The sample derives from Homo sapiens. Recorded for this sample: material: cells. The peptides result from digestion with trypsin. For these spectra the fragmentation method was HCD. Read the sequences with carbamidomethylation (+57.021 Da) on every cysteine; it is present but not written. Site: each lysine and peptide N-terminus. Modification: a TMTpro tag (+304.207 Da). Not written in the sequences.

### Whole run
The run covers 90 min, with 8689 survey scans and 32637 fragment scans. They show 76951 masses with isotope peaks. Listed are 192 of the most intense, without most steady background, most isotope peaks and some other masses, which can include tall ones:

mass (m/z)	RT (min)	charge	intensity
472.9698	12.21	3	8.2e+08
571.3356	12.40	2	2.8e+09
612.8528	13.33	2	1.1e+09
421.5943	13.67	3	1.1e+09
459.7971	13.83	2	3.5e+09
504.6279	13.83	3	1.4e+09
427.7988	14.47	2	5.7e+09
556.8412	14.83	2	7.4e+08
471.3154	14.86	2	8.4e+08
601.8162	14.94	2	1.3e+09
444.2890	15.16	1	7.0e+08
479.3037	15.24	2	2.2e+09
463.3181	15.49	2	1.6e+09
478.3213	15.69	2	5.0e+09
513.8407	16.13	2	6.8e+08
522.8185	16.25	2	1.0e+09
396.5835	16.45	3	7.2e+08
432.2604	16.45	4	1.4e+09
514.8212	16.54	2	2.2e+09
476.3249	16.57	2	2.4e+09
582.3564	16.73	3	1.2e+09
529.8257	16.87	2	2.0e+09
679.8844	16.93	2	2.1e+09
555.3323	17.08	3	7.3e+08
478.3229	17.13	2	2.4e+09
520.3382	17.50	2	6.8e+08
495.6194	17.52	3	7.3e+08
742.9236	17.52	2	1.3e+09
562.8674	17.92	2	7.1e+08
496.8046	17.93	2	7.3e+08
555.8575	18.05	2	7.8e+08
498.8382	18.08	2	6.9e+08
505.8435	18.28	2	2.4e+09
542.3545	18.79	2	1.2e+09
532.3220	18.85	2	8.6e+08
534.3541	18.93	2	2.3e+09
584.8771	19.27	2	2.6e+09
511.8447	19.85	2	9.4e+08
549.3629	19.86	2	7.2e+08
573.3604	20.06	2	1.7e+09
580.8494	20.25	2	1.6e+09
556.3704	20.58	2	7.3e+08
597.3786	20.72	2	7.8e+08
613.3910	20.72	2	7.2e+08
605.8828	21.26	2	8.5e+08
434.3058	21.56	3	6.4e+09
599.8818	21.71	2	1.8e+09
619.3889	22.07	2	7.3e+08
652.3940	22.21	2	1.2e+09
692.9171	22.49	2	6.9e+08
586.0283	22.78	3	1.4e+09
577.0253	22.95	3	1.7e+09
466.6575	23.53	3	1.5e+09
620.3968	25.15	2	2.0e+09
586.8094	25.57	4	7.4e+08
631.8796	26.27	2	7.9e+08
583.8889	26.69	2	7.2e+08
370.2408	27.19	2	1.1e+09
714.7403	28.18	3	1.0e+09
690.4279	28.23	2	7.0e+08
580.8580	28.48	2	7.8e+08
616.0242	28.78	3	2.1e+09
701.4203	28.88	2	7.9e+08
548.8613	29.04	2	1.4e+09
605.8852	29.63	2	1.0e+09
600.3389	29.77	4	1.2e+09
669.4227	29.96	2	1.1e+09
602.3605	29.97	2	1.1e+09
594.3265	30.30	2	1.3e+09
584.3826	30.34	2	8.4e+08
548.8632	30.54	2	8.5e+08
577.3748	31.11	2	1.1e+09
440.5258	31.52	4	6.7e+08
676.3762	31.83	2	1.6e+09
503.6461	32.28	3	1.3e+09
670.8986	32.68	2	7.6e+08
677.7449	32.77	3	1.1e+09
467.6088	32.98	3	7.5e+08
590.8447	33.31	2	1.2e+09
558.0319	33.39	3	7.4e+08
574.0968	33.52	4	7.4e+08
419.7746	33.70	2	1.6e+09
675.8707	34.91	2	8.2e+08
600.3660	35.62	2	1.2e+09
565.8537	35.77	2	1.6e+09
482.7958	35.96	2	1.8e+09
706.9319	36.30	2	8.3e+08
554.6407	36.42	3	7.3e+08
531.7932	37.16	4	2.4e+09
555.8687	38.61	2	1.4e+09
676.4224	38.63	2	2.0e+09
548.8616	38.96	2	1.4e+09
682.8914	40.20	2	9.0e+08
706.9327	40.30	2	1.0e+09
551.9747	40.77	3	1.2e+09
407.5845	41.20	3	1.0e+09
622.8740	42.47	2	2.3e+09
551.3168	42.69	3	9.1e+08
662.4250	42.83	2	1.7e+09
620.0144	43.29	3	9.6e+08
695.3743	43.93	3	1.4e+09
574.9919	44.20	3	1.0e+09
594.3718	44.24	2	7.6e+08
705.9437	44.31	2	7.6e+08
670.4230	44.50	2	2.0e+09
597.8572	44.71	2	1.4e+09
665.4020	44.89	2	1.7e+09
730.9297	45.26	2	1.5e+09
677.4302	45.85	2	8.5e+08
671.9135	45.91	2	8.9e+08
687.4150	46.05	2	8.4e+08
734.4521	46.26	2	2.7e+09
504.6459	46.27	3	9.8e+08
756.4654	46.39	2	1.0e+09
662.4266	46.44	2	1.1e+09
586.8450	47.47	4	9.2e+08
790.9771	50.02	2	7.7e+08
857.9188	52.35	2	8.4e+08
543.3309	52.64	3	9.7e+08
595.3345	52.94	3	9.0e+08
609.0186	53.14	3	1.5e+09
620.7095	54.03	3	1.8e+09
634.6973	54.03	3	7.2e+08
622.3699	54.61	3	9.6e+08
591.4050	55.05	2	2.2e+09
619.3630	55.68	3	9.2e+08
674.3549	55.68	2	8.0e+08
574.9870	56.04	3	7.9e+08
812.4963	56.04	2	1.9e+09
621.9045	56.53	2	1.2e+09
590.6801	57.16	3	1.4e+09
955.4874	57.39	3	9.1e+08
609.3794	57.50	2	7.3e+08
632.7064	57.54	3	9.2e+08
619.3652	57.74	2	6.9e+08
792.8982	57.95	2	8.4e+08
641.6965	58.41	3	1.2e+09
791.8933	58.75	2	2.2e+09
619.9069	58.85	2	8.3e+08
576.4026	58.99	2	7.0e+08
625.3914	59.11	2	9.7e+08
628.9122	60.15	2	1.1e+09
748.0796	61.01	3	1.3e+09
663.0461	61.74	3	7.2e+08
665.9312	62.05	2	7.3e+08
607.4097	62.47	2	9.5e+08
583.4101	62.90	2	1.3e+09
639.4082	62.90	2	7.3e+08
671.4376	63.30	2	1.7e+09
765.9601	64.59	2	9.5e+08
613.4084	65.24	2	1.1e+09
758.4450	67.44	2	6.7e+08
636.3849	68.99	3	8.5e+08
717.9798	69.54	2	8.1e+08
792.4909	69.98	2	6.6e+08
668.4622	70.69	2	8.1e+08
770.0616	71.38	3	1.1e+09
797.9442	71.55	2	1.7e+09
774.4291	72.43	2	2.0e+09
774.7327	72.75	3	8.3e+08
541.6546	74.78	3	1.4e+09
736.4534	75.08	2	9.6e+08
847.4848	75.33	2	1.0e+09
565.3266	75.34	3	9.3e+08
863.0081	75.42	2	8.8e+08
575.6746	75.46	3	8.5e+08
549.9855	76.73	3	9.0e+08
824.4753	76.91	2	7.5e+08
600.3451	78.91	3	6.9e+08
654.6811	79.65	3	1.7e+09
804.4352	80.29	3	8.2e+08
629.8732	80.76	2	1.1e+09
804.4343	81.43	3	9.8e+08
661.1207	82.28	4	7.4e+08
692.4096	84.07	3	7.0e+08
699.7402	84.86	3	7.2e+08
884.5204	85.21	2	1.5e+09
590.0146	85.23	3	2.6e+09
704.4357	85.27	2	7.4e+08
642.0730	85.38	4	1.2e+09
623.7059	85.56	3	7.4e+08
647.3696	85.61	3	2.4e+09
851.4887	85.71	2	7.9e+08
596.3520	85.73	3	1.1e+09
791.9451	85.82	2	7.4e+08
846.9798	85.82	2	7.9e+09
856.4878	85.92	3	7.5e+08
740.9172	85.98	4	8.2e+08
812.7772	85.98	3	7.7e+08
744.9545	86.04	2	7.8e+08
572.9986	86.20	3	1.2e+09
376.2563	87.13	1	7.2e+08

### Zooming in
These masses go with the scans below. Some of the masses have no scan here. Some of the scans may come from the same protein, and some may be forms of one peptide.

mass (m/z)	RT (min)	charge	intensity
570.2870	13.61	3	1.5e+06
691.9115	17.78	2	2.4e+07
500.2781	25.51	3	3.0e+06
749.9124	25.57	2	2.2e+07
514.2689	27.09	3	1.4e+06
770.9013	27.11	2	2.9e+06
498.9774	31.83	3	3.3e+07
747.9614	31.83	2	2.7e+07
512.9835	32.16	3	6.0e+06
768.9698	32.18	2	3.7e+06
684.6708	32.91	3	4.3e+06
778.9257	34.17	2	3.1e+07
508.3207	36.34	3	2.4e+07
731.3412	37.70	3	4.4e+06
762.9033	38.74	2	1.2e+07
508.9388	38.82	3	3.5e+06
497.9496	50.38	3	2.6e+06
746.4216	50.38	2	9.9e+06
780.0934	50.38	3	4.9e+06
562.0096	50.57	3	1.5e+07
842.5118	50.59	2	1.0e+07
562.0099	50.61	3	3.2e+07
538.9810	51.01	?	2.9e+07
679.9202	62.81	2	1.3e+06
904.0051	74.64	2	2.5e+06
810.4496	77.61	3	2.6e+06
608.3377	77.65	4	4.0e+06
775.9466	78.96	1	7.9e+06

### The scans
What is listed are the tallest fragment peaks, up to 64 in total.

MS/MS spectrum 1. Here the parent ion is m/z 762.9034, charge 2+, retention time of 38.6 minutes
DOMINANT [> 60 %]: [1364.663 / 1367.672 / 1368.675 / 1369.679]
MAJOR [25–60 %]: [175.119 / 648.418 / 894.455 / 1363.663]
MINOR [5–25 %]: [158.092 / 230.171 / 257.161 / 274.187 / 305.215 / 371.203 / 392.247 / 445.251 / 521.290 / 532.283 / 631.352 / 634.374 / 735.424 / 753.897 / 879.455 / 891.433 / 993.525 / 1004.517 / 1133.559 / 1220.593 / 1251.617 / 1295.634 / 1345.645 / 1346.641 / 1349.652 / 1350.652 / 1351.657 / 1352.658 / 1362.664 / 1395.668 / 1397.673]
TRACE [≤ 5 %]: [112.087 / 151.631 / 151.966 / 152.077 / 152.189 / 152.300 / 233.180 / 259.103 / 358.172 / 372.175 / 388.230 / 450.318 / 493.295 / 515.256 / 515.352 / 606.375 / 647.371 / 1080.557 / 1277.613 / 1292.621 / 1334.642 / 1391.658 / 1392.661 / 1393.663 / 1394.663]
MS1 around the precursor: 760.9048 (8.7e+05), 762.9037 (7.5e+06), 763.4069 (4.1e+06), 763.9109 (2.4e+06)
Leading candidate: SELEMVSGNVR 99%
Fragment assignments:
112.087	imm(R-NH3)
158.092	y1-NH3
175.119	y1
257.161	y2-NH3
259.103	int SGN
274.187	y2
305.215	tag ion
358.172	int VSGN
371.203	y3-NH3
372.175	int ELE
388.230	y3
392.247	b1
445.251	y4
493.295	a2
515.256	y5-NH3
521.290	b2
532.283	y5
606.375	a3
631.352	y6
634.374	b3
753.897	prec-H2O²⁺
891.433	y8
894.455	b5
993.525	b6
1004.517	y9
1080.557	b7
1133.559	y10
1251.617	b9

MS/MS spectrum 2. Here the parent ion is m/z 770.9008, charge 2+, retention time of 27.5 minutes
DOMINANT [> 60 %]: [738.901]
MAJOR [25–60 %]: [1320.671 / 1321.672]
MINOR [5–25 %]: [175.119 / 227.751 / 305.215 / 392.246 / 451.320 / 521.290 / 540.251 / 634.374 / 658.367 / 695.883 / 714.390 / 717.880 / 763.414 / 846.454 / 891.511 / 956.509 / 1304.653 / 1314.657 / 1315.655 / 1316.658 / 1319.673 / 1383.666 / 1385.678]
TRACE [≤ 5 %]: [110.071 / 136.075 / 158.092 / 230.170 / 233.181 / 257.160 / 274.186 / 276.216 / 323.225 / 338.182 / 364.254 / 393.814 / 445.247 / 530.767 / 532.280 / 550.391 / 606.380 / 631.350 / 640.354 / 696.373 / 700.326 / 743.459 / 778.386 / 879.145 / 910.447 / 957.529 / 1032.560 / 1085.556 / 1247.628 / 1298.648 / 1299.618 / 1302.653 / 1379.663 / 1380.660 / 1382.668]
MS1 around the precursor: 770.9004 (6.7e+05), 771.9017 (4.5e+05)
Compared with scan 1, this peptide measures about 15.99 Da heavier. Shared peaks include that scan's b1, b2, b3, y1, y2, y4, y5 and y6. Shifted by that mass: that scan's b5 to 910.447.
Leading candidate: SELEM[Oxidation]VSGNVR 99%
Fragment assignments:
158.092	y1-NH3
175.119	y1
257.160	y2-NH3
274.186	y2
305.215	tag ion
364.254	a1
392.246	b1
445.247	y4
521.290	b2
532.280	y5
606.380	a3
631.350	y6
634.374	b3
714.390	y7-CH4SO
738.901	prec-CH4SO²⁺
763.414	b4
778.386	y7
846.454	b5-CH4SO
910.447	b5
956.509	y9-CH4SO
1085.556	y10-CH4SO

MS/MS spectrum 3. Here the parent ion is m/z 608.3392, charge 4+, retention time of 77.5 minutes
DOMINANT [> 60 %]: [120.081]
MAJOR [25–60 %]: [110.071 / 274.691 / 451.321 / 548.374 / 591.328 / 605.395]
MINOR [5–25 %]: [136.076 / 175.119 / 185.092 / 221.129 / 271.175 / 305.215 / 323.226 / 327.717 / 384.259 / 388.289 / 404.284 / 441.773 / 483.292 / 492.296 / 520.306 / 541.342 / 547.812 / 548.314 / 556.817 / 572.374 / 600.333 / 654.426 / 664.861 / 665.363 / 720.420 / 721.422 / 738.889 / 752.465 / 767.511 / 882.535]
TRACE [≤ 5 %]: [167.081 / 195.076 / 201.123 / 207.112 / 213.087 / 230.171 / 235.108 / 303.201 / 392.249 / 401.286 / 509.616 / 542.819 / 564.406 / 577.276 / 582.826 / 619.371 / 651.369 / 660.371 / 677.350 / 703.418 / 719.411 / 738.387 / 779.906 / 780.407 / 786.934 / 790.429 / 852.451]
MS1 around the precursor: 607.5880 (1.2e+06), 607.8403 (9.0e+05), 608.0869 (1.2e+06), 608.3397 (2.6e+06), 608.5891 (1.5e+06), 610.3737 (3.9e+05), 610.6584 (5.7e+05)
Leading candidate: VHILDTESFETTFGPK at M+1 99%
Fragment assignments:
110.071	imm(H)
120.081	imm(F)
207.112	int SF-CO
235.108	int SF
271.175	b2²⁺
274.691	y2²⁺
303.201	y3²⁺
305.215	tag ion
327.717	b3²⁺
384.259	b4²⁺
404.284	b1
441.773	b5²⁺
451.321	y1
483.292	b6-H2O²⁺
492.296	b6²⁺
541.342	b2
547.812	b7-H2O²⁺
548.314	b7-H2O²⁺ 13C
548.374	y2
556.817	b7²⁺
591.328	b8-H2O²⁺
600.333	b8²⁺
605.395	y3
654.426	b3
664.861	b9-H2O²⁺
665.363	b9-H2O²⁺ 13C
738.387	b10²⁺
738.889	b10²⁺ 13C
752.465	y4
767.511	b4
779.906	b11-H2O²⁺
780.407	b11-H2O²⁺ 13C
882.535	b5

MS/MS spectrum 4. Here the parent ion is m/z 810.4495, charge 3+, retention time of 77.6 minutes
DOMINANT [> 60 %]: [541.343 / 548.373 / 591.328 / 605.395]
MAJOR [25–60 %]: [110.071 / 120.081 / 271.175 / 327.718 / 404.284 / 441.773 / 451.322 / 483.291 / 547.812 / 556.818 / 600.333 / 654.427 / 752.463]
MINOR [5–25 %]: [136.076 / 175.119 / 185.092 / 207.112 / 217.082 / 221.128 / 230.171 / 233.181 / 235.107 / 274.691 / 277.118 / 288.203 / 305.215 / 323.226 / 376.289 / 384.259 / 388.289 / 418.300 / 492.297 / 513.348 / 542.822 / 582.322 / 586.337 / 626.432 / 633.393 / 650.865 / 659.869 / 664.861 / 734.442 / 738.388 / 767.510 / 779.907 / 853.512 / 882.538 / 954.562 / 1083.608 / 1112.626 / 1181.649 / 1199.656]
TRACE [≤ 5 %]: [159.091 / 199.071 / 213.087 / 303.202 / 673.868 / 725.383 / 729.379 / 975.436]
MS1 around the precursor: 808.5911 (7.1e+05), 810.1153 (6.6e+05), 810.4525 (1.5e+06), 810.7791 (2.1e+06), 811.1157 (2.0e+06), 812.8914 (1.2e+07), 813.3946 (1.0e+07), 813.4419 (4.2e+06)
Leading candidate: VHILDTESFETTFGPK 99%
Fragment assignments:
110.071	imm(H)
120.081	imm(F)
199.071	int DT-H2O
207.112	int SF-CO
217.082	int DT
235.107	int SF
271.175	b2²⁺
274.691	y2²⁺
277.118	int FE
303.202	y3²⁺
305.215	tag ion
327.718	b3²⁺
376.289	a1
384.259	b4²⁺
404.284	b1
441.773	b5²⁺
451.322	y1
483.291	b6-H2O²⁺
492.297	b6²⁺
513.348	a2
541.343	b2
547.812	b7-H2O²⁺
548.373	y2
556.818	b7²⁺
591.328	b8-H2O²⁺
600.333	b8²⁺
605.395	y3
626.432	a3
654.427	b3
664.861	b9-H2O²⁺
673.868	b9²⁺
729.379	b10-H2O²⁺
738.388	b10²⁺
752.463	y4
767.510	b4
779.907	b11-H2O²⁺
853.512	y5
882.538	b5
954.562	y6
1083.608	y7
1112.626	b7
1181.649	b8-H2O
1199.656	b8

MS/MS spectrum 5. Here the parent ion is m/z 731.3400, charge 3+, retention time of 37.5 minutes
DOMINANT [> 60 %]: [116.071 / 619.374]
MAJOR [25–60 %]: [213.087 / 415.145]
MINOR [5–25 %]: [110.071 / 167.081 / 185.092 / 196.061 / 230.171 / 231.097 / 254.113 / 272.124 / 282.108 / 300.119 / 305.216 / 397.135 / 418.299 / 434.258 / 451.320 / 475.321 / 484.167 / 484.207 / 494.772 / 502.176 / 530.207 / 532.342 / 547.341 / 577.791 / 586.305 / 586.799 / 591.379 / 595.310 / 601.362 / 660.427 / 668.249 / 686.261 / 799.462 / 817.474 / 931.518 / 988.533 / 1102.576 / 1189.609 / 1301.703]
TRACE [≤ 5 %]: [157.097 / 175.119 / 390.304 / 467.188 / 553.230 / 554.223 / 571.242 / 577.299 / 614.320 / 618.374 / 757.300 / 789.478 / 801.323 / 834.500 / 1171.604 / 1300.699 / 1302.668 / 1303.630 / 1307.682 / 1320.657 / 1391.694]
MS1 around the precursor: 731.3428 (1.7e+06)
Leading candidate: LGGSPTNGNSMAPSSPDSDP 99%
Fragment assignments:
116.071	y1
157.097	int SP-CO
167.081	int SP-H2O
185.092	int SP
213.087	y2-H2O
231.097	y2
254.113	int PSS-H2O
272.124	int PSS
300.119	y3-H2O
305.216	tag ion
390.304	a1
415.145	y4-H2O
418.299	b1
475.321	b2
484.207	int PSSPD
530.207	y5
532.342	b3
591.379	a4
601.362	b4-H2O
619.374	b4
686.261	y7-H2O
789.478	a6
799.462	b6-H2O
801.323	y8
817.474	b6
931.518	b7
988.533	b8
1102.576	b9
1171.604	b10-H2O
1189.609	b10
1303.630	b11-NH3
1320.657	b11
1391.694	b12

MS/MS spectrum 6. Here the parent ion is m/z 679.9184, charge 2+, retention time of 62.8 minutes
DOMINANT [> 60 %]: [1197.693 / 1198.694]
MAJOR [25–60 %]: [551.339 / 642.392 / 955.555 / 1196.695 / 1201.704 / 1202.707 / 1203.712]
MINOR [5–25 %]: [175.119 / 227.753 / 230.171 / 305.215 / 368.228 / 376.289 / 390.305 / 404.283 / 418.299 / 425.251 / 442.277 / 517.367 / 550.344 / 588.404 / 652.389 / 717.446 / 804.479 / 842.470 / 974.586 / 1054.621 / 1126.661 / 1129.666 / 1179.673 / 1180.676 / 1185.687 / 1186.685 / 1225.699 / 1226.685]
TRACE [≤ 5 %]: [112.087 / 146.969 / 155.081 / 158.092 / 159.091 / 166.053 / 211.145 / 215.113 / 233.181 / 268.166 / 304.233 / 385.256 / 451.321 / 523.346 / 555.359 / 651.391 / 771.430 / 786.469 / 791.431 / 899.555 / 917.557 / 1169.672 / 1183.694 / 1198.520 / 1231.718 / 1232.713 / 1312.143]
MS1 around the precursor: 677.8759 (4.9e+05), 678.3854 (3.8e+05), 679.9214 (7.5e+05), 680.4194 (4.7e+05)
Leading candidate: VLAESLGPLR 99%
Fragment assignments:
112.087	imm(R-NH3)
158.092	y1-NH3
175.119	y1
268.166	int LGP
305.215	tag ion
368.228	y3-NH3
376.289	a1
385.256	y3
404.283	b1
425.251	y4-NH3
442.277	y4
517.367	b2
555.359	y5
588.404	b3
642.392	y6
717.446	b4
771.430	y7
786.469	b5-H2O
804.479	b5
842.470	y8
899.555	b6-H2O
917.557	b6
955.555	y9
974.586	b7

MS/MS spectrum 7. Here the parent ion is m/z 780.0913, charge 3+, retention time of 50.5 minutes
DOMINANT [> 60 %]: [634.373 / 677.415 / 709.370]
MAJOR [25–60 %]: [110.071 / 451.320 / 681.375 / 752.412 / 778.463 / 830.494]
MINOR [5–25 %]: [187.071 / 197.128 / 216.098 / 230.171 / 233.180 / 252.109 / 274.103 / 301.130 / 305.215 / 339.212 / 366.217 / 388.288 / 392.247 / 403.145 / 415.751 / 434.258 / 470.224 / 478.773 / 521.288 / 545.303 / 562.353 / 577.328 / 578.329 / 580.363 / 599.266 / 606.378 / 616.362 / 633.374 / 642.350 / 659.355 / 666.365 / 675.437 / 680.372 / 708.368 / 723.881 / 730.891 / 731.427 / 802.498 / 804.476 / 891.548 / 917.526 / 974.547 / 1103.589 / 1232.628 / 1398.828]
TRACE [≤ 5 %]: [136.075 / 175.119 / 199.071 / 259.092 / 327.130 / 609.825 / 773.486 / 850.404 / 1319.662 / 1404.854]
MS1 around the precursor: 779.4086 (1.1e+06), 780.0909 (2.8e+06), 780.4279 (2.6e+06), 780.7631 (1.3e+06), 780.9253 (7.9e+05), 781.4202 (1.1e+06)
Leading candidate: ESLPVSGEESQLTPEK 99%
Fragment assignments:
187.071	int GE
197.128	int PV
216.098	int SQ
259.092	int EE
274.103	int SGE
305.215	tag ion
339.212	y3²⁺
403.145	int SGEE
434.258	b1
451.320	y1
470.224	int PVSGE
521.288	b2
562.353	y2-H2O
580.363	y2
599.266	int PVSGEE
606.378	a3
609.825	y8-NH3²⁺
616.362	b3-H2O
634.373	b3
677.415	y3
731.427	b4
778.463	y4
802.498	a5
830.494	b5
891.548	y5
917.526	b6
974.547	b7
1103.589	b8
1232.628	b9
1319.662	b10

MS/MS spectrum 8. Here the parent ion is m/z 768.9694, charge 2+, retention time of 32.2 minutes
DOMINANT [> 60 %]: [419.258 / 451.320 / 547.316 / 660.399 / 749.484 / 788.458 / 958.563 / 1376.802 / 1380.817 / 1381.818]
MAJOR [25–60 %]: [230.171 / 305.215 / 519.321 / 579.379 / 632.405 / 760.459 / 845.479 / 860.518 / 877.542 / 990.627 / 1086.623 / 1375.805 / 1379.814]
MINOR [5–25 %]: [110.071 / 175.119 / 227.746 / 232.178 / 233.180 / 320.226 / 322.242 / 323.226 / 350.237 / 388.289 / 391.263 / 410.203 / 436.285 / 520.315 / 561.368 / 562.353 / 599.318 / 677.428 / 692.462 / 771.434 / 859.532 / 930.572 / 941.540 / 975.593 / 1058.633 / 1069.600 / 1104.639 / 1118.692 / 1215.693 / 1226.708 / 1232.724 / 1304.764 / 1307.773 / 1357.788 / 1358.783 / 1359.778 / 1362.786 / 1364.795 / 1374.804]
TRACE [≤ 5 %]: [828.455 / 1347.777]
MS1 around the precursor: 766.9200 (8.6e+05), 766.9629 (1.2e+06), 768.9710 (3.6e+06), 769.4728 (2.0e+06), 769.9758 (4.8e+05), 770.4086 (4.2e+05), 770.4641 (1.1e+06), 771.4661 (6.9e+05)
Leading candidate: NQLQGLQK 99%
Fragment assignments:
305.215	tag ion
391.263	a1
419.258	b1
451.320	y1
519.321	a2
547.316	b2
561.368	y2-H2O
562.353	y2-NH3
579.379	y2
632.405	a3
660.399	b3
692.462	y3
749.484	y4
760.459	prec-NH3²⁺
771.434	b4-NH3
788.458	b4
828.455	b5-NH3
845.479	b5
860.518	y5-NH3
877.542	y5
930.572	a6
941.540	b6-NH3
958.563	b6
990.627	y6
1058.633	a7
1069.600	b7-NH3
1086.623	b7
1118.692	y7

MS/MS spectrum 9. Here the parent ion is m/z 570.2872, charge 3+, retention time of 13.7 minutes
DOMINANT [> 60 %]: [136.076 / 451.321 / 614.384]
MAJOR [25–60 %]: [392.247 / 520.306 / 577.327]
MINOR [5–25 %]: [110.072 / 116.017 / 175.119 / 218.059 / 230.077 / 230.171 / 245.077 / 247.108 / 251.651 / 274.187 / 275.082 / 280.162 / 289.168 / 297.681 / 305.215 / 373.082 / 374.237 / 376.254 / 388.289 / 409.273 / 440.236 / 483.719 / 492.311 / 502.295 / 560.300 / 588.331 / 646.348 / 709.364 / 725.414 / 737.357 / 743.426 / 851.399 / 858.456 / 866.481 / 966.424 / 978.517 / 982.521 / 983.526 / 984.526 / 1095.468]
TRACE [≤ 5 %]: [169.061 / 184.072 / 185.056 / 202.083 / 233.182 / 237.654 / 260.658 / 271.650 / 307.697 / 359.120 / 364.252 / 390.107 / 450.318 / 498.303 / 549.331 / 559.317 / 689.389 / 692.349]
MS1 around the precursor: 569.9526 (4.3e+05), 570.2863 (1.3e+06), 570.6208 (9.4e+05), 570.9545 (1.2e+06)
Leading candidate: SQGCNDEYK 99%
Fragment assignments:
136.076	imm(Y)
202.083	int ND-CO
218.059	int GC
230.077	int ND
245.077	int DE
275.082	int CN
305.215	tag ion
307.697	y2²⁺
359.120	int NDE
364.252	a1
390.107	int CND
392.247	b1
451.321	y1
492.311	a2
502.295	b2-H2O
520.306	b2
549.331	a3
559.317	b3-H2O
560.300	b3-NH3
577.327	b3
614.384	y2
709.364	a4
725.414	y3-H2O
737.357	b4
743.426	y3
851.399	b5
858.456	y4
966.424	b6
1095.468	b7

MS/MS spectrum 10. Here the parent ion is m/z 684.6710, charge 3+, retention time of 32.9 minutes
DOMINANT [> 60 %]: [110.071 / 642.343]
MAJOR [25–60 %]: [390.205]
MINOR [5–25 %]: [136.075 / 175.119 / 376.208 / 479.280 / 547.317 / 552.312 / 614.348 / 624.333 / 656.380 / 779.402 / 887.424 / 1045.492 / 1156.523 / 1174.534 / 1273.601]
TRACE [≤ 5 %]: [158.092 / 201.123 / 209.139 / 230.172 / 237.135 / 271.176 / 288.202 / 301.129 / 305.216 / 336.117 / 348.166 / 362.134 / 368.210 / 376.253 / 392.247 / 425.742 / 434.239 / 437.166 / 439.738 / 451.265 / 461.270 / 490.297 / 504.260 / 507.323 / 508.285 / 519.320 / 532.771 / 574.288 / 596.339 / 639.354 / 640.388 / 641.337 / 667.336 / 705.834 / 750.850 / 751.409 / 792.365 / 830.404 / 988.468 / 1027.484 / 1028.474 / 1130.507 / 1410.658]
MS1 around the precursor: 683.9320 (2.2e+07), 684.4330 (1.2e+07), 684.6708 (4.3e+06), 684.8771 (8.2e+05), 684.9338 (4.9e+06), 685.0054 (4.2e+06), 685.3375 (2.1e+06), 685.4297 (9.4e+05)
Leading candidate: SSYHVEGTGYDTYLR 99%
Fragment assignments:
110.071	imm(H)
136.075	imm(Y)
158.092	y1-NH3
175.119	y1
209.139	int HV-CO
237.135	int HV
271.176	y2-NH3
288.202	y2
301.129	int YH
305.216	tag ion
336.117	int GYD
390.205	b4²⁺
392.247	b1
434.239	y3-NH3
437.166	int TGYD
439.738	b5²⁺
451.265	y3
461.270	b2-H2O
479.280	b2
504.260	b6²⁺
532.771	b7²⁺
552.312	y4
574.288	b8-H2O²⁺
614.348	a3
624.333	b3-H2O
642.343	b3
667.336	y5
705.834	y12²⁺
750.850	b11²⁺
751.409	a4
779.402	b4
792.365	b12-H2O²⁺
830.404	y6
887.424	y7
988.468	y8
1027.484	y9-H2O
1028.474	y9-NH3
1045.492	y9
1156.523	y10-H2O
1174.534	y10
1273.601	y11
1410.658	y12

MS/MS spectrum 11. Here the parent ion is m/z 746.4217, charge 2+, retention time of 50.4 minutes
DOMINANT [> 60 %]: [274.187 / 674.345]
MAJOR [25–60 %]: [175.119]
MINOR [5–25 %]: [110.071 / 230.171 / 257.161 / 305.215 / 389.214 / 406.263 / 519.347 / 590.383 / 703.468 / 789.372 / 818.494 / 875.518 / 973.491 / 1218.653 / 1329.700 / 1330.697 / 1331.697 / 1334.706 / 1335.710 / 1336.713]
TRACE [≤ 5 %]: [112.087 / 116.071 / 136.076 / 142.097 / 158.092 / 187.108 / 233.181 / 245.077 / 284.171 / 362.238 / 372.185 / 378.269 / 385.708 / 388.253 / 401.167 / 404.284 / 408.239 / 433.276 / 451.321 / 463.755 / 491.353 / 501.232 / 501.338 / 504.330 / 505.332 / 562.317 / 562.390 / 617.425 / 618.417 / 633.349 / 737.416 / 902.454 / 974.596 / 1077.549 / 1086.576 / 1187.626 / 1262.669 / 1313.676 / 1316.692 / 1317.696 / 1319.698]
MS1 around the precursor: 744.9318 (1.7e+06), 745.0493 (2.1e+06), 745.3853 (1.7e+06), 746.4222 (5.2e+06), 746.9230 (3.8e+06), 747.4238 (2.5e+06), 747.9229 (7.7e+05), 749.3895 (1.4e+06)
Leading candidate: TIALN[Deamidated]GVEDVR 99%
Fragment assignments:
112.087	imm(R-NH3)
158.092	y1-NH3
175.119	y1
245.077	int ED
257.161	y2-NH3
274.187	y2
305.215	tag ion
372.185	y3-NH3
378.269	a1
389.214	y3
401.167	int N[Deamidated]GVE
406.263	b1
491.353	a2
501.232	y4-NH3
501.338	b2-H2O
519.347	b2
562.390	a3
590.383	b3
674.345	y6
703.468	b4
737.416	prec-H2O²⁺
789.372	y7
818.494	b5
875.518	b6
902.454	y8
973.491	y9
1086.576	y10
1218.653	b9

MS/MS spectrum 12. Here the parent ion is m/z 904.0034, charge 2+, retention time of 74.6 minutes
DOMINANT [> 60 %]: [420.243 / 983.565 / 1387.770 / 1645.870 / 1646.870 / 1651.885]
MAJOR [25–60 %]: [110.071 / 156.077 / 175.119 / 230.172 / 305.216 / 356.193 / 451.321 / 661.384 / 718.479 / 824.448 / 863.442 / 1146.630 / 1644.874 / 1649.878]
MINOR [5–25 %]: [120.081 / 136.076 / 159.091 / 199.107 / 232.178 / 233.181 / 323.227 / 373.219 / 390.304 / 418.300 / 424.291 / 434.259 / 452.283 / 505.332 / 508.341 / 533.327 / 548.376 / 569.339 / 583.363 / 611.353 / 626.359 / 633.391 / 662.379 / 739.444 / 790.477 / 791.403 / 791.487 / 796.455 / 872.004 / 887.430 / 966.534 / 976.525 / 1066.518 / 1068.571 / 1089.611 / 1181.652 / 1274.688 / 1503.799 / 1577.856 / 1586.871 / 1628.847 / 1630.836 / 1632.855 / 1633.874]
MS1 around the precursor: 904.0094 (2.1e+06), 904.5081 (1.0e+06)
Leading candidate: DIQYPFLGPVPTR 90%
Fragment assignments:
120.081	imm(F)
136.076	imm(Y)
175.119	y1
305.216	tag ion
356.193	y3-NH3
373.219	y3
420.243	b1
505.332	a2
533.327	b2
569.339	y5
611.353	int PFLGPV
626.359	y6
633.391	a3
661.384	b3
739.444	y7
796.455	a4
824.448	b4
966.534	y9-NH3
983.565	y9
1068.571	b6
1146.630	y10
1181.652	b7
1274.688	y11
1387.770	y12

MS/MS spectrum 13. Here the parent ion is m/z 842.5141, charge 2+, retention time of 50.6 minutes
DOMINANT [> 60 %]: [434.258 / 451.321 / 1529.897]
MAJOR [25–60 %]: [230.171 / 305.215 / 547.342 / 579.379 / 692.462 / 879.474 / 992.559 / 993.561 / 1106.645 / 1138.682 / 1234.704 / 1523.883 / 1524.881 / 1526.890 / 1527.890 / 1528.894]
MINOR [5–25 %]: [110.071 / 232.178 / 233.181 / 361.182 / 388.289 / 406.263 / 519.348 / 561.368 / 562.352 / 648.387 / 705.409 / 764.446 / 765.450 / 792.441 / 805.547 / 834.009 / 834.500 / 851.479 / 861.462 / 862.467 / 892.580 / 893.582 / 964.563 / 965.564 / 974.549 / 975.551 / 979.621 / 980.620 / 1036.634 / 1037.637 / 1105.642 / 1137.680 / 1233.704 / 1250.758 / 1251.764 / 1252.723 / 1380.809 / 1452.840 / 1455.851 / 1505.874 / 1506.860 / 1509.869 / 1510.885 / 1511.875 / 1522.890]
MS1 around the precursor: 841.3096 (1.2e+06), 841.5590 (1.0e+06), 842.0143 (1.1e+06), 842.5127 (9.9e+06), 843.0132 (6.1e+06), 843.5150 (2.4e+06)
Leading candidate: EITGSSLIQK 99%
Fragment assignments:
305.215	tag ion
406.263	a1
434.258	b1
451.321	y1
519.348	a2
547.342	b2
561.368	y2-H2O
562.352	y2-NH3
579.379	y2
648.387	b3
692.462	y3
705.409	b4
764.446	a5
792.441	b5
805.547	y4
851.479	a6
861.462	b6-H2O
879.474	b6
892.580	y5
964.563	a7
974.549	b7-H2O
992.559	b7
1036.634	y7
1105.642	b8
1137.680	y8
1233.704	b9
1250.758	y9

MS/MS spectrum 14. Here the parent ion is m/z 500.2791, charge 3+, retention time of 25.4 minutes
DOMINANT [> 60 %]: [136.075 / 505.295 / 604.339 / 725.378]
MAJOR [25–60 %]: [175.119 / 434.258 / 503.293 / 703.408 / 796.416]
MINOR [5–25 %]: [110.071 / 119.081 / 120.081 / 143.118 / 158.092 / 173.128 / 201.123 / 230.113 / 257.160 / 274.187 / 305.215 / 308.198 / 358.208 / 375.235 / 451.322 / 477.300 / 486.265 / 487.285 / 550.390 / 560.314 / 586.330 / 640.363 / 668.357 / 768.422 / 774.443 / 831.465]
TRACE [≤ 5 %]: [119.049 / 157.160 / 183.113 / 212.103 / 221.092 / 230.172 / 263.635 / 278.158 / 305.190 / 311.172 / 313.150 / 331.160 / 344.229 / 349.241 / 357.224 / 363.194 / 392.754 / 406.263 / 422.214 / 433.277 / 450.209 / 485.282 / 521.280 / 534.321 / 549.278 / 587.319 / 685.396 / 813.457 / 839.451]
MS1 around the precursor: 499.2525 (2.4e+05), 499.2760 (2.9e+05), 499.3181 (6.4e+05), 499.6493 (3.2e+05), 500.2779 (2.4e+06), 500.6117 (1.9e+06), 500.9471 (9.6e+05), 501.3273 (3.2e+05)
Leading candidate: EAYGAVTQTVR 99%
Fragment assignments:
136.075	imm(Y)
158.092	y1-NH3
173.128	int VT-CO
175.119	y1
183.113	int VT-H2O
201.123	int VT
212.103	int TQ-H2O
221.092	int YG
230.113	int TQ
257.160	y2-NH3
274.187	y2
305.215	tag ion
313.150	int TQT-H2O
331.160	int TQT
357.224	y3-H2O
358.208	y3-NH3
375.235	y3
406.263	a1
434.258	b1
477.300	a2
485.282	y4-H2O
486.265	y4-NH3
487.285	b2-H2O
503.293	y4
505.295	b2
586.330	y5-H2O
587.319	y5-NH3
604.339	y5
640.363	a3
668.357	b3
685.396	y6-H2O
703.408	y6
725.378	b4
768.422	a5
774.443	y7
796.416	b5
813.457	y8-H2O
831.465	y8

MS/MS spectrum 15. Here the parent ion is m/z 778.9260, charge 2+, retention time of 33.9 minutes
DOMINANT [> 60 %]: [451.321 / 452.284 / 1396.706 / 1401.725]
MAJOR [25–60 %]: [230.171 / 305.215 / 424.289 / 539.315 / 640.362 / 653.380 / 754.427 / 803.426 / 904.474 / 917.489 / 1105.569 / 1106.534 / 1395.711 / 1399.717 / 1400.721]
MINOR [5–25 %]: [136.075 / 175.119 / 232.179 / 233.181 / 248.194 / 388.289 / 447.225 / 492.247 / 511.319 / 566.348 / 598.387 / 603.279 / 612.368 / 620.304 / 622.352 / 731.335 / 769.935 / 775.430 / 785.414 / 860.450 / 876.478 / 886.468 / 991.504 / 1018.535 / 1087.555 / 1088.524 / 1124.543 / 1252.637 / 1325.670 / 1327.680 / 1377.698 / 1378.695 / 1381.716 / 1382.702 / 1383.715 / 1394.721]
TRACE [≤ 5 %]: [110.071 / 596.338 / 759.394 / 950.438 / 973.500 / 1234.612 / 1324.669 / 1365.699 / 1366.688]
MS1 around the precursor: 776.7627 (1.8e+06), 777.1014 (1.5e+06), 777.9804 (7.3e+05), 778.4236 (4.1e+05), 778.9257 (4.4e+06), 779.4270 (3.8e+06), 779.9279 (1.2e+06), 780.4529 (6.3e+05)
Leading candidate: FSTYTSDK 99%
Fragment assignments:
136.075	imm(Y)
305.215	tag ion
424.289	a1
451.321	y1
452.284	b1
511.319	a2
539.315	b2
566.348	y2
612.368	a3
622.352	b3-H2O
640.362	b3
653.380	y3
754.427	y4
775.430	a4
785.414	b4-H2O
803.426	b4
876.478	a5
886.468	b5-H2O
904.474	b5
917.489	y5
973.500	b6-H2O
991.504	b6
1018.535	y6
1087.555	y7-H2O
1088.524	b7-H2O
1105.569	y7
1106.534	b7

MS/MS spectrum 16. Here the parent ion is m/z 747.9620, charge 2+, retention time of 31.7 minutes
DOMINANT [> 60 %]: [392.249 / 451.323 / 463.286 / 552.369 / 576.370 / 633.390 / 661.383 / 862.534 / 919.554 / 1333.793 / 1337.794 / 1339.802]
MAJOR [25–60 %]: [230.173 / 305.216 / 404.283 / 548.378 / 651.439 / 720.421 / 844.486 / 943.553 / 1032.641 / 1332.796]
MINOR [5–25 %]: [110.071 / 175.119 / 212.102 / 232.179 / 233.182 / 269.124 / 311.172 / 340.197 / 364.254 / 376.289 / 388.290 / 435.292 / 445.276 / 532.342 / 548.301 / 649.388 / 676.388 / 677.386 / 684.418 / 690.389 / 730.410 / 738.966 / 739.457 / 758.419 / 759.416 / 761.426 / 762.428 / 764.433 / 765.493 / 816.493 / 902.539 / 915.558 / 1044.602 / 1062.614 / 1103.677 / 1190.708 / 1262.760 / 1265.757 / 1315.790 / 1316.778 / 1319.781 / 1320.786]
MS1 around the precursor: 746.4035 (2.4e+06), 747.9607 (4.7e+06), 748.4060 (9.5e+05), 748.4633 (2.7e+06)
Leading candidate: SALGPNVTK 99%
Fragment assignments:
212.102	int PN
269.124	int GPN
305.216	tag ion
311.172	int PNV
364.254	a1
392.249	b1
435.292	a2
445.276	b2-H2O
451.323	y1
463.286	b2
548.378	a3
552.369	y2
576.370	b3
633.390	b4
651.439	y3
738.966	prec-H2O²⁺
739.457	prec-NH3²⁺
816.493	a6
844.486	b6
862.534	y5
902.539	y6-NH3
915.558	a7
919.554	y6
943.553	b7
1032.641	y7
1044.602	b8
1103.677	y8

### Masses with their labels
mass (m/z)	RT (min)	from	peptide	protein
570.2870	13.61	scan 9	SQGCNDEYK	NAA25
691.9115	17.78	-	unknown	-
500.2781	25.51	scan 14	EAYGAVTQTVR	PMVK
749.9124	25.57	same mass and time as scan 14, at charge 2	EAYGAVTQTVR	PMVK
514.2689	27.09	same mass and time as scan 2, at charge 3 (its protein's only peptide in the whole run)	SELEM[Oxidation]VSGNVR	TOM1 (rests on one peptide)
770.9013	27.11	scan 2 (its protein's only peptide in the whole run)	SELEM[Oxidation]VSGNVR	TOM1 (rests on one peptide)
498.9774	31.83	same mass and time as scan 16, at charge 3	SALGPNVTK	ZC3H15
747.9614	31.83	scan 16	SALGPNVTK	ZC3H15
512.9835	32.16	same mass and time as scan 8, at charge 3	NQLQGLQK	NCAPG2
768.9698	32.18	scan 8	NQLQGLQK	NCAPG2
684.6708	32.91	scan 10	SSYHVEGTGYDTYLR	FHIP2A
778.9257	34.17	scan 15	FSTYTSDK	ZC3H15
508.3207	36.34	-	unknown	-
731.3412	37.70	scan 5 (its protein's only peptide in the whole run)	LGGSPTNGNSMAPSSPDSDP	NUDT11 (or a close relative) (rests on one peptide)
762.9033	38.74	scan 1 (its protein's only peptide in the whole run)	SELEMVSGNVR	TOM1 (rests on one peptide)
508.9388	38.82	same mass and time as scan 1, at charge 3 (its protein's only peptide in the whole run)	SELEMVSGNVR	TOM1 (rests on one peptide)
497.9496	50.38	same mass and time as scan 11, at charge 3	TIALN[Deamidated]GVEDVR	TIMM50
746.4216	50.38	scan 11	TIALN[Deamidated]GVEDVR	TIMM50
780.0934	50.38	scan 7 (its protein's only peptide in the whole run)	ESLPVSGEESQLTPEK	AKAP11 (rests on one peptide)
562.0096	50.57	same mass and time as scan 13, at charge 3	EITGSSLIQK	NCAPG2
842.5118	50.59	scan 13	EITGSSLIQK	NCAPG2
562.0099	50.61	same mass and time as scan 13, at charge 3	EITGSSLIQK	NCAPG2
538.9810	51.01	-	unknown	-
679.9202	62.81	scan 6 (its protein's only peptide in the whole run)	VLAESLGPLR	TPRN (rests on one peptide)
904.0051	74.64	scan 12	DIQYPFLGPVPTR	NAA25
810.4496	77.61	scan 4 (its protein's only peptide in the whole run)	VHILDTESFETTFGPK	GNL2 (rests on one peptide)
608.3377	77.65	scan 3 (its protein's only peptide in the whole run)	VHILDTESFETTFGPK at M+1	GNL2 (rests on one peptide)
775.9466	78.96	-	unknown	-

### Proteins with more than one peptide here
- Scans 8 and 13: 2 peptides of Condensin-2 complex subunit G2 (NCAPG2, Q86XI2). These scans cover residues 249-256 and 931-940 of its 1143 residues.
- Scans 9 and 12: 2 peptides of N-alpha-acetyltransferase 25, NatB auxiliary subunit (NAA25, Q14CX7). These scans cover residues 336-344 and 748-760 of its 972 residues.
- Scans 15 and 16: 2 peptides of Zinc finger CCCH domain-containing protein 15 (ZC3H15, Q8WU90). These scans cover residues 241-249 and 355-362 of its 426 residues.